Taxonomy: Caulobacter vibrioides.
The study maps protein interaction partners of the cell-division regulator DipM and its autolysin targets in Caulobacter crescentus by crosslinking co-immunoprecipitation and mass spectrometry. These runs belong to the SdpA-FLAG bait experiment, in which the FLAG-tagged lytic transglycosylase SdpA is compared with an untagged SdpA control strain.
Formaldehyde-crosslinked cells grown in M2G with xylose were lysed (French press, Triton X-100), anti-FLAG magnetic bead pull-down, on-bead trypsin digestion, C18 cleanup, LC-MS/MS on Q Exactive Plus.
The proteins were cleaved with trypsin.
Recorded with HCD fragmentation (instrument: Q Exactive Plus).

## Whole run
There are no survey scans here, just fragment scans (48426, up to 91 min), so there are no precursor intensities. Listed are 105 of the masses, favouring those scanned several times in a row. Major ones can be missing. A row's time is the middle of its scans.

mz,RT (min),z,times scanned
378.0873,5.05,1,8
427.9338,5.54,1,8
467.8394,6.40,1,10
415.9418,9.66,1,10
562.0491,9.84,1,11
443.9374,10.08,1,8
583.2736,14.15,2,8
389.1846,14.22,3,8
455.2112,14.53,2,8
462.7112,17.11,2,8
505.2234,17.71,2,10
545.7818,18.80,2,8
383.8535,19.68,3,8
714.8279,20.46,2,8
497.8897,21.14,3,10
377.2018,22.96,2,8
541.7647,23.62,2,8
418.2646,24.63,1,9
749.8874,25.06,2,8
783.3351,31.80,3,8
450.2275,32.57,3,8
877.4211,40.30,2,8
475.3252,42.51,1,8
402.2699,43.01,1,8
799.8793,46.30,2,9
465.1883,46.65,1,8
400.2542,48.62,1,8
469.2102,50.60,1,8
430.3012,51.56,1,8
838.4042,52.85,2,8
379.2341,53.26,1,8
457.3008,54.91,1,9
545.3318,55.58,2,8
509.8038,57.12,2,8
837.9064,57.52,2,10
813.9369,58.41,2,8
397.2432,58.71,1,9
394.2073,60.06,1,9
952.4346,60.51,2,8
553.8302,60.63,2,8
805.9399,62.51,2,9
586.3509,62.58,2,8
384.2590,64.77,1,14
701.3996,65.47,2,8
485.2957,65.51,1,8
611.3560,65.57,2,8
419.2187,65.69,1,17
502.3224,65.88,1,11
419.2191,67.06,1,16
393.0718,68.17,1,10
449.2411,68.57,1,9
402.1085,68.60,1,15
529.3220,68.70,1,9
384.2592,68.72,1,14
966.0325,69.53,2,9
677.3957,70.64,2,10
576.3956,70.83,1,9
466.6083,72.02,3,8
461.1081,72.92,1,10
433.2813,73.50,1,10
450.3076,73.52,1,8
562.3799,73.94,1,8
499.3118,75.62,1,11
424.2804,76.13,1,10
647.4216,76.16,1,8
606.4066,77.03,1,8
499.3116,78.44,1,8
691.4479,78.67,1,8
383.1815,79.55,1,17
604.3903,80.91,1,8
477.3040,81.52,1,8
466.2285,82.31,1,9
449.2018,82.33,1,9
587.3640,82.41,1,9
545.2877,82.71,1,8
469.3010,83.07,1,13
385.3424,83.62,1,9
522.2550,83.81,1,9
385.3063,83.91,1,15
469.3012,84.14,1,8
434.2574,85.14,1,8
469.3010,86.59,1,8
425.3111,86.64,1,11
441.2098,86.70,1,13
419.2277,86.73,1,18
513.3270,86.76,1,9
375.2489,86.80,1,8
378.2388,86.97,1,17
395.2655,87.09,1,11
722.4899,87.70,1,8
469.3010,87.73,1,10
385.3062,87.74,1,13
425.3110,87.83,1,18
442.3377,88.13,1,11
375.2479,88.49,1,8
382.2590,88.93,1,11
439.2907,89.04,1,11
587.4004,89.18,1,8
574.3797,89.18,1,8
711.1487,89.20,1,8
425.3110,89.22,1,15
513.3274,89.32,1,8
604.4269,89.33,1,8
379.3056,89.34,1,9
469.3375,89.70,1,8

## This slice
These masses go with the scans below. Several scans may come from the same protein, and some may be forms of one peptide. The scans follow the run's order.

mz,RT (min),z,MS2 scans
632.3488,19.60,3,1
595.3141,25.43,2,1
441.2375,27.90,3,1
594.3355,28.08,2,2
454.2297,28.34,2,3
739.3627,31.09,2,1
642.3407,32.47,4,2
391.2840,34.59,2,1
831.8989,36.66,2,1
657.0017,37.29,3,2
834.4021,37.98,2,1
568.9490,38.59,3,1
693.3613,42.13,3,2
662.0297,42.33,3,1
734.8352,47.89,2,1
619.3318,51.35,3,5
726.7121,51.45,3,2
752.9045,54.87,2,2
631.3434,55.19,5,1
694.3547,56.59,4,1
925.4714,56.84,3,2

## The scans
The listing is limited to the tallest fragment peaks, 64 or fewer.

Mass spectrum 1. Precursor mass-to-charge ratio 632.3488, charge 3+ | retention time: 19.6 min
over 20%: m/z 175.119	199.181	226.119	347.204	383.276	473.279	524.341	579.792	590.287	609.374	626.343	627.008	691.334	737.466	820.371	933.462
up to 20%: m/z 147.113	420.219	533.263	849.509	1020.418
Ranking:
1. LIRPEKPQIETGADATR (99%)
From: DNA-directed RNA polymerase subunit alpha (rpoA, B8H4F8)
Fragment ions: y1 at 175.119, a2 at 199.181, internal PQ at 226.119, y3 at 347.204, b3 at 383.276, b8-NH3^2 at 473.279, y5 at 533.263, y11^2 at 579.792, y6 at 590.287, b5 at 609.374, prec-H2O^3 at 626.343, y7 at 691.334, b6 at 737.466, y8 at 820.371, y9 at 933.462

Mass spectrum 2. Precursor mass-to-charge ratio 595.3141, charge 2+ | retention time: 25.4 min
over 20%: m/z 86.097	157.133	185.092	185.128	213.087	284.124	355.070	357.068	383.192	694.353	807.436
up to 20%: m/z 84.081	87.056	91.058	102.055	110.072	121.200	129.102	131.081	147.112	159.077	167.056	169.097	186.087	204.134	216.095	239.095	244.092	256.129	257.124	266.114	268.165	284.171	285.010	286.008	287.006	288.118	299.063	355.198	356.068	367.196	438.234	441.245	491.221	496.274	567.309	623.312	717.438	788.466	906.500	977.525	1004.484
Ranking:
1. DPAVLAGQAYGK (99%)
From: Fumarylacetoacetate hydrolase family protein (xylX, A0A0H3C4T2)
Fragment ions: Imm-K-NH3 at 84.081, Imm-L/I at 86.097, y1-H2O at 129.102, y1 at 147.112, internal LA-CO at 157.133, internal PA at 169.097, a2 at 185.092, internal LA at 185.128, internal GQ at 186.087, y2 at 204.134, b2 at 213.087, a3 at 256.129, internal AGQ at 257.124, b3-H2O at 266.114, internal PAV at 268.165, b3 at 284.124, a4 at 355.198, y3 at 367.196, b4 at 383.192, y4 at 438.234, b5 at 496.274, b6 at 567.309, y6 at 623.312, y7 at 694.353, y8 at 807.436, y9 at 906.500, y10 at 977.525

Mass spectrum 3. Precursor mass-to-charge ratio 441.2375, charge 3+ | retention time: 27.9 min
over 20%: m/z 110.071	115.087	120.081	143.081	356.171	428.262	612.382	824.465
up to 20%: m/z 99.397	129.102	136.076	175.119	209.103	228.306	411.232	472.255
Ranking:
1. AAFAHPDIAPGVR (90%)
From: DNA 3'-5' helicase (addA, A0A0H3CCR6)
Fragment ions: Imm-H at 110.071, a2 at 115.087, Imm-F at 120.081, b2 at 143.081, y1 at 175.119, internal AH at 209.103, internal FAH at 356.171, y4-NH3 at 411.232, y4 at 428.262, y9-H2O^2 at 472.255, y6 at 612.382, y8 at 824.465

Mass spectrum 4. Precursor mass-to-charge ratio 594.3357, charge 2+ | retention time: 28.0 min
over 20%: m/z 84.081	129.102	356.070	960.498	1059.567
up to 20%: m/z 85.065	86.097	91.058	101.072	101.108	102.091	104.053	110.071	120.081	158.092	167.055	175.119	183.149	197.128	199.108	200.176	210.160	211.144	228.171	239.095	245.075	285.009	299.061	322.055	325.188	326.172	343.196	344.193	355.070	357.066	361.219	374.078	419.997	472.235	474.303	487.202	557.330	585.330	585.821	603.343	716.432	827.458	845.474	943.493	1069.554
Ranking:
1. KVDELELSVR (99%)
From: DNA-directed RNA polymerase subunit alpha (rpoA, B8H4F8)
Fragment ions: Imm-K-NH3 at 84.081, Imm-L/I at 86.097, a1 at 101.108, y1-NH3 at 158.092, y1 at 175.119, a2 at 200.176, b2-H2O at 210.160, b2-NH3 at 211.144, b2 at 228.171, internal DE at 245.075, b3-H2O at 325.188, b3-NH3 at 326.172, b3 at 343.196, y3-NH3 at 344.193, y3 at 361.219, b4 at 472.235, y4 at 474.303, internal DELE at 487.202, a5 at 557.330, b5 at 585.330, prec-NH3^2 at 585.821, y5 at 603.343, y6 at 716.432, b7 at 827.458, y7 at 845.474, y8 at 960.498, y9 at 1059.567

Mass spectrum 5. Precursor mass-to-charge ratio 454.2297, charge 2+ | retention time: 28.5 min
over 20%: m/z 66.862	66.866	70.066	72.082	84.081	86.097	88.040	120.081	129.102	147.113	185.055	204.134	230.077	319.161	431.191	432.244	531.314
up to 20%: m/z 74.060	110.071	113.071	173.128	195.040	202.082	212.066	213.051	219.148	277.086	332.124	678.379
Ranking:
1. DNFVLDGK (99%)
From: Fumarylacetoacetate hydrolase family protein (xylX, A0A0H3C4T2)
Fragment ions: Imm-V at 72.082, Imm-K-NH3 at 84.081, Imm-L/I at 86.097, a1 at 88.040, Imm-F at 120.081, y1-H2O at 129.102, y1 at 147.113, a2 at 202.082, y2 at 204.134, b2-H2O at 212.066, b2-NH3 at 213.051, b2 at 230.077, y3 at 319.161, y4 at 432.244, y5 at 531.314, y6 at 678.379

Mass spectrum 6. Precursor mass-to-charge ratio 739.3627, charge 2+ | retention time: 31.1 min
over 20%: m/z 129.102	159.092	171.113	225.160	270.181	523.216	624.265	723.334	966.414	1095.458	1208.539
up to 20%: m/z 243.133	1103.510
Ranking:
1. LGVLENEVTTC[Carbamidomethyl]DK (99%)
From: Fumarylacetoacetate hydrolase family protein (xylX, A0A0H3C4T2)
Fragment ions: y1-H2O at 129.102, b2 at 171.113, internal LE at 243.133, b3 at 270.181, y4 at 523.216, y5 at 624.265, y6 at 723.334, y8 at 966.414, y9 at 1095.458, y10 at 1208.539

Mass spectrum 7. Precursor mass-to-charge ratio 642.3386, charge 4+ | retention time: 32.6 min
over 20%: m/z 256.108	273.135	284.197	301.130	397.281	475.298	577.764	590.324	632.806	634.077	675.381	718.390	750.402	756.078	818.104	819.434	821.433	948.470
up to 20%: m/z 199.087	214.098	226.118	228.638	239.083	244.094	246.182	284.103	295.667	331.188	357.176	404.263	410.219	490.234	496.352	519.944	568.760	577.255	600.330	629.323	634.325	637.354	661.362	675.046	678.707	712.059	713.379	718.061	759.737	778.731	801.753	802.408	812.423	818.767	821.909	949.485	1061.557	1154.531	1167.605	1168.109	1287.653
Ranking:
1. NWNELIRPEKPQIETGADATRK (99%)
From: DNA-directed RNA polymerase subunit alpha (rpoA, B8H4F8)
Fragment ions: internal PQ at 226.118, internal NE at 244.094, a2 at 273.135, b2-NH3 at 284.103, y5^2 at 295.667, b2 at 301.130, y6^2 at 331.188, internal NEL at 357.176, y3 at 404.263, y8^2 at 410.219, y4 at 475.298, y5 at 590.324, y17^3 at 637.354, y6 at 661.362, y18^3 at 675.046, y19^3 at 718.061, y7 at 718.390, y20^3 at 756.078, y8-NH3 at 802.408, y15-NH3^2 at 812.423, y21^3 at 818.104, y8 at 819.434, y9 at 948.470, y10 at 1061.557

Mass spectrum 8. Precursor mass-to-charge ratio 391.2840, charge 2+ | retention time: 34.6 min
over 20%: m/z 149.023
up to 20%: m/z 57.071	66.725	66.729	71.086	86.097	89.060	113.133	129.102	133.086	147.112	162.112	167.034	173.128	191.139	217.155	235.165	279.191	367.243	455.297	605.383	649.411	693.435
Ranking: unassigned

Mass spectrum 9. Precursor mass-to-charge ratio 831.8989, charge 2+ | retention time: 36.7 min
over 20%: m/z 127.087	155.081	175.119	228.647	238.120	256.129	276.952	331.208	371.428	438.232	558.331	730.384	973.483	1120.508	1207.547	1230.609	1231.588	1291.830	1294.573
Ranking:
1. GPTLSSM[Oxidation]GWGDQVGVR (99%)
From: Fumarylacetoacetate hydrolase family protein (xylX, A0A0H3C4T2)
Fragment ions: a2 at 127.087, b2 at 155.081, y1 at 175.119, b3-H2O at 238.120, b3 at 256.129, y3 at 331.208, b5-H2O at 438.232, y5 at 558.331, y7 at 730.384, y9 at 973.483, y10 at 1120.508, y11 at 1207.547, y12 at 1294.573

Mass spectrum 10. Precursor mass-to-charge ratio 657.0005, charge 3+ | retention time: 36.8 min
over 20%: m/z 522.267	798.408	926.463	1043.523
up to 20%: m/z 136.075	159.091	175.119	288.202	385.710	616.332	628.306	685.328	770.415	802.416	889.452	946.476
Ranking:
1. ASTRPDGLQPGSWQAELR (99%)
From: Zinc ribbon domain protein (CCNA_02211, A0A0H3CA43)
Fragment ions: Imm-W at 159.091, y1 at 175.119, y2 at 288.202, y9^2 at 522.267, y5 at 616.332, b6 at 628.306, b7 at 685.328, a8 at 770.415, b8 at 798.408, y6 at 802.416, y7 at 889.452, b9 at 926.463, y8 at 946.476, y9 at 1043.523

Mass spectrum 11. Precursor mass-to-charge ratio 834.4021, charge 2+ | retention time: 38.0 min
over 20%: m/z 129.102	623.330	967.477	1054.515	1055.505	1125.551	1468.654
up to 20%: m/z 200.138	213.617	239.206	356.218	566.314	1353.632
Ranking:
1. AKDNNASC[Carbamidomethyl]AIGPFFR (99%)
From: Fumarylacetoacetate hydrolase family protein (xylX, A0A0H3C4T2)
Fragment ions: b2 at 200.138, y4 at 566.314, y5 at 623.330, y8 at 967.477, y9 at 1054.515, y10 at 1125.551, y12 at 1353.632, y13 at 1468.654

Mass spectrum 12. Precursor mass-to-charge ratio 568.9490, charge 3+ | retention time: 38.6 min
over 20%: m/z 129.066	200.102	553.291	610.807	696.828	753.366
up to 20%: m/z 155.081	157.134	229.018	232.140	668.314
Ranking:
1. GAALGN[Deamidated]DVNLRDFEGR (90%)
From: Fumarylacetoacetate hydrolase family protein (xylX, A0A0H3C4T2)
Fragment ions: b2 at 129.066, b3 at 200.102, y2 at 232.140, y9^2 at 553.291, y10^2 at 610.807, y11^2 at 668.314, y12^2 at 696.828, y13^2 at 753.366

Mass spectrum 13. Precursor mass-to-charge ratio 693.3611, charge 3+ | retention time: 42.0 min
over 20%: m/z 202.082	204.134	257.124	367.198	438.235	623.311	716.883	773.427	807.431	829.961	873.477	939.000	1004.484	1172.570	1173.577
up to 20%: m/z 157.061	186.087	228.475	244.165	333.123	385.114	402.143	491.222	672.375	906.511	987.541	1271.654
Relative to scan 2, this peptide measures about 888.45 Da heavier. Shared peaks include scan 2's y2, y3, y4, y6, y8 and y9. Shifted by that mass: that scan's b3 to 1172.570 (b11 here), b4 to 1271.654 (b12 here).
Ranking:
1. SNMSLISRDPAVLAGQAYGK (99%)
From: Fumarylacetoacetate hydrolase family protein (xylX, A0A0H3C4T2)
Fragment ions: internal GQ at 186.087, b2 at 202.082, y2 at 204.134, internal AGQ at 257.124, b3 at 333.123, y3 at 367.198, b4-H2O at 402.143, y4 at 438.235, y6 at 623.311, y14^2 at 716.883, y15^2 at 773.427, y8 at 807.431, y16^2 at 829.961, y17^2 at 873.477, y9 at 906.511, y18^2 at 939.000, b9 at 1004.484, b11 at 1172.570, b11+i at 1173.577, b12 at 1271.654

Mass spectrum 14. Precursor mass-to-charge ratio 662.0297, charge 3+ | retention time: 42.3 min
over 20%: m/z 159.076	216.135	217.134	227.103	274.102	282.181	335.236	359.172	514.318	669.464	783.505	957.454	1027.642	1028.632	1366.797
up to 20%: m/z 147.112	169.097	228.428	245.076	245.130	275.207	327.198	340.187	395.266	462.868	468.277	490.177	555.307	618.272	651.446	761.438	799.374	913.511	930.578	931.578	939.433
Ranking:
1. SADESKPELPFNPALLKK (99%)
From: DNA-directed RNA polymerase subunit alpha (rpoA, B8H4F8)
Fragment ions: y1 at 147.112, b2 at 159.076, internal PA at 169.097, internal SK at 216.135, internal PF-CO at 217.134, internal PE at 227.103, internal DE at 245.076, internal PF at 245.130, b3 at 274.102, y2 at 275.207, internal PAL at 282.181, y6^2 at 335.236, internal PEL at 340.187, internal PFN at 359.172, internal PALL at 395.266, internal KPEL at 468.277, b5 at 490.177, y9^2 at 514.318, b6 at 618.272, y6 at 669.464, y7 at 783.505, y16^2 at 913.511, y8 at 930.578, y8+i at 931.578, b9-H2O at 939.433, b9 at 957.454, y12 at 1366.797

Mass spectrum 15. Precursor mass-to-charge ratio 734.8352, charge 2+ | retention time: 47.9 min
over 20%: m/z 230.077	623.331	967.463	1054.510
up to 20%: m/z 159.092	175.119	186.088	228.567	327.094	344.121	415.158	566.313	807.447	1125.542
Compared with scan 11, this peptide measures about 199.13 Da lighter. Shared peaks include that scan's y4, y5, y8, y9 and y10.
Ranking:
1. DNNASC[Carbamidomethyl]AIGPFFR (99%)
From: Fumarylacetoacetate hydrolase family protein (xylX, A0A0H3C4T2)
Fragment ions: y1 at 175.119, internal NA at 186.088, b2 at 230.077, b3-NH3 at 327.094, b3 at 344.121, b4 at 415.158, y4 at 566.313, y5 at 623.331, y7 at 807.447, y8 at 967.463, y9 at 1054.510, y10 at 1125.542

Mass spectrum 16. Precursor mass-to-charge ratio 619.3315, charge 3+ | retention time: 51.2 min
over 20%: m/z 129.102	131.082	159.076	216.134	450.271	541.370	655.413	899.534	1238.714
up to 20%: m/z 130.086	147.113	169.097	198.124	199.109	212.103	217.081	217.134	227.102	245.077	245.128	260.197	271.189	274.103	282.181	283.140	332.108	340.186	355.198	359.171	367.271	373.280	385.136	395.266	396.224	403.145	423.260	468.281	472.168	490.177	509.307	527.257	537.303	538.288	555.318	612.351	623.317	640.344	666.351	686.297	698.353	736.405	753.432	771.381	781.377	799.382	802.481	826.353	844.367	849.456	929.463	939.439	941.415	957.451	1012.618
Compared with scan 14, the neutral mass is about 128.09 Da lighter. Recurring here: that scan's b2, b3, b5, b9 and y1. Shifted by that mass, divided by the ion's charge: scan 14's y6 to 541.370 (y5 here), y6^2 to 271.189 (y5^2 here), y7 to 655.413 (y6 here), y8 to 802.481 (y7 here), y9^2 to 450.271 (y8^2 here).
Ranking:
1. SADESKPELPFNPALLK (99%)
From: DNA-directed RNA polymerase subunit alpha (rpoA, B8H4F8)
Fragment ions: y1-H2O at 129.102, y1-NH3 at 130.086, a2 at 131.082, y1 at 147.113, b2 at 159.076, internal PA at 169.097, internal SK-H2O at 198.124, internal PE-CO at 199.109, internal NP at 212.103, internal SK at 216.134, internal ES at 217.081, internal PF-CO at 217.134, internal PE at 227.102, internal DE at 245.077, internal PF at 245.128, y2 at 260.197, y5^2 at 271.189, b3 at 274.103, internal PAL at 282.181, internal NPA at 283.140, internal DES at 332.108, internal PEL at 340.186, internal KPE at 355.198, internal PFN at 359.171, y3 at 373.280, b4-H2O at 385.136, internal PALL at 395.266, internal NPAL at 396.224, b4 at 403.145, y8^2 at 450.271, internal KPEL at 468.281, b5-H2O at 472.168, b5 at 490.177, internal PFNPA at 527.257, y5 at 541.370, internal PFNPAL at 640.344, y6 at 655.413, internal PELPFN at 698.353, y7 at 802.481, b8-H2O at 826.353, b8 at 844.367, y15^2 at 849.456, y8 at 899.534, b9-H2O at 939.439, b9 at 957.451, y9 at 1012.618, y11 at 1238.714

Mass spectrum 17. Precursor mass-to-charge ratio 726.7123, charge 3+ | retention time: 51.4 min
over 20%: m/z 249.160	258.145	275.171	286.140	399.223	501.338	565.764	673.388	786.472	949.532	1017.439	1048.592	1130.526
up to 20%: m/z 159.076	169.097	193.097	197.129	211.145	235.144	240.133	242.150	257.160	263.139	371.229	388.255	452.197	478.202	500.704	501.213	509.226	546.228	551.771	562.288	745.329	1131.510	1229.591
Ranking:
1. SANC[Carbamidomethyl]LKNDNIVYIGDLIQK (99%)
From: DNA-directed RNA polymerase subunit alpha (rpoA, B8H4F8)
Fragment ions: b2 at 159.076, internal VY-CO at 235.144, internal IQ at 242.150, y2-H2O at 257.160, y2-NH3 at 258.145, internal VY at 263.139, y2 at 275.171, internal IGD at 286.140, y3-NH3 at 371.229, y3 at 388.255, internal IGDL at 399.223, b8^2 at 452.197, b9-NH3^2 at 500.704, y4 at 501.338, b9^2 at 509.226, b5 at 546.228, b10^2 at 565.764, y6 at 673.388, y7 at 786.472, y8 at 949.532, b9 at 1017.439, y9 at 1048.592, b10 at 1130.526, b11 at 1229.591

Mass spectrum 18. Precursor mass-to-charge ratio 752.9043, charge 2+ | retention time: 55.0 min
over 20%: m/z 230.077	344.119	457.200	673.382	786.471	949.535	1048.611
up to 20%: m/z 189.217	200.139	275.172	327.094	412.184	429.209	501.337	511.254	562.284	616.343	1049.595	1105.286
Compared with scan 17, this peptide measures about 673.32 Da lighter. Recurring here: scan 17's y2, y4, y6, y7, y8 and y9. Shifted by that mass: scan 17's b9 to 344.119 (b3 here), b10 to 457.200 (b4 here).
Ranking:
1. NDNIVYIGDLIQK (99%)
From: DNA-directed RNA polymerase subunit alpha (rpoA, B8H4F8)
Fragment ions: b2 at 230.077, y2 at 275.172, b3-NH3 at 327.094, b3 at 344.119, a4 at 429.209, b4 at 457.200, y4 at 501.337, y6 at 673.382, y7 at 786.471, y8 at 949.535, y9 at 1048.611

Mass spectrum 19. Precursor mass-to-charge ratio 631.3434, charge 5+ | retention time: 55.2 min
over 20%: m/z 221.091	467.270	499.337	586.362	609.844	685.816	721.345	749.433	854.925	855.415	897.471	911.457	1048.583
Ranking:
1. GYVPADRNRPEDAPIGLIAVDALYSPVKR (90%)
From: DNA-directed RNA polymerase subunit alpha (rpoA, B8H4F8)
Fragment ions: b2 at 221.091, y8^2 at 467.270, y4 at 499.337, y5 at 586.362, y11^2 at 609.844, b12^2 at 685.816, b13^2 at 721.345, y6 at 749.433, b16^2 at 854.925, b8-H2O at 855.415, b17^2 at 911.457, y9 at 1048.583

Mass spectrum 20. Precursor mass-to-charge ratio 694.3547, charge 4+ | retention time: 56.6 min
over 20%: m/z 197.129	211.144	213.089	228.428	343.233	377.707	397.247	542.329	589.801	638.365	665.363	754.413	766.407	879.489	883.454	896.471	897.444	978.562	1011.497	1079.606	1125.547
Ranking:
1. GEDKGPLEALDIRPVWEDPDGAAPVK (60%)
From: Fumarylacetoacetate hydrolase family protein (xylX, A0A0H3C4T2), if the peptide is right
Fragment ions: y3 at 343.233, y8^2 at 377.707, y4-NH3 at 397.247, y6 at 542.329, y8 at 754.413, b9 at 897.444, b11 at 1125.547

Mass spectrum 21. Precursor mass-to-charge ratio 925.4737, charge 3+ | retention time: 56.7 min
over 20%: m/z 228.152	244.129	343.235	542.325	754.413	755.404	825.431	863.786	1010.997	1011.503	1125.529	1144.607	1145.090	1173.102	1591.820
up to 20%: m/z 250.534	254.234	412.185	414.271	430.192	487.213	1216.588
Ranking:
1. GEDKGPLEALDIRPVWEDPDGAAPVK (90%)
From: Fumarylacetoacetate hydrolase family protein (xylX, A0A0H3C4T2)
Fragment ions: internal DK at 244.129, y3 at 343.235, b4-H2O at 412.185, y4 at 414.271, b4 at 430.192, b5 at 487.213, y6 at 542.325, y8 at 754.413, y15^2 at 825.431, b18^2 at 1010.997, b18^2+i at 1011.503, b11 at 1125.529, y21^2 at 1144.607, y22^2 at 1173.102, b23^2 at 1216.588

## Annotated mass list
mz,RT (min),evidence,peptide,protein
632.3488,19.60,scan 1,LIRPEKPQIETGADATR,rpoA
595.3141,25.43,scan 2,DPAVLAGQAYGK,xylX
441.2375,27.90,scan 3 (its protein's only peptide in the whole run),AAFAHPDIAPGVR,addA (rests on one peptide)
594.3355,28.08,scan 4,KVDELELSVR,rpoA
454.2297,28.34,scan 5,DNFVLDGK,xylX
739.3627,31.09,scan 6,LGVLENEVTTC[Carbamidomethyl]DK,xylX
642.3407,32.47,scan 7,NWNELIRPEKPQIETGADATRK,rpoA
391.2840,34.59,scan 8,unknown,-
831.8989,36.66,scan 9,GPTLSSM[Oxidation]GWGDQVGVR,xylX
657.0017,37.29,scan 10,ASTRPDGLQPGSWQAELR,Zinc ribbon domain protein (A0A0H3CA43)
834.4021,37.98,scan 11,AKDNNASC[Carbamidomethyl]AIGPFFR,xylX
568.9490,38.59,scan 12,GAALGN[Deamidated]DVNLRDFEGR,xylX
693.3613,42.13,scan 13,SNMSLISRDPAVLAGQAYGK,xylX
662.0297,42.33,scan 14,SADESKPELPFNPALLKK,rpoA
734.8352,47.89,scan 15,DNNASC[Carbamidomethyl]AIGPFFR,xylX
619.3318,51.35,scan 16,SADESKPELPFNPALLK,rpoA
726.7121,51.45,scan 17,SANC[Carbamidomethyl]LKNDNIVYIGDLIQK,rpoA
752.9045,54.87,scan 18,NDNIVYIGDLIQK,rpoA
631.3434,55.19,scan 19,GYVPADRNRPEDAPIGLIAVDALYSPVKR,rpoA
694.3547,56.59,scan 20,GEDKGPLEALDIRPVWEDPDGAAPVK (uncertain),"xylX, if the peptide is right"
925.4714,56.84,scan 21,GEDKGPLEALDIRPVWEDPDGAAPVK,xylX

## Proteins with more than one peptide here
- Scans 1, 4, 7, 14, 16, 17, 18 and 19: 8 peptides of DNA-directed RNA polymerase subunit alpha (rpoA, B8H4F8). These scans cover residues 5-26, 153-181 and 240-285 of its 338 residues.
- Scans 2, 5, 6, 9, 11, 12, 13, 15 and 21: 9 peptides of Fumarylacetoacetate hydrolase family protein (xylX, A0A0H3C4T2). These scans cover residues 62-87, 180-195, 219-234, 242-256, 280-307 and 351-363 of its 384 residues. Scan 20 may belong here too.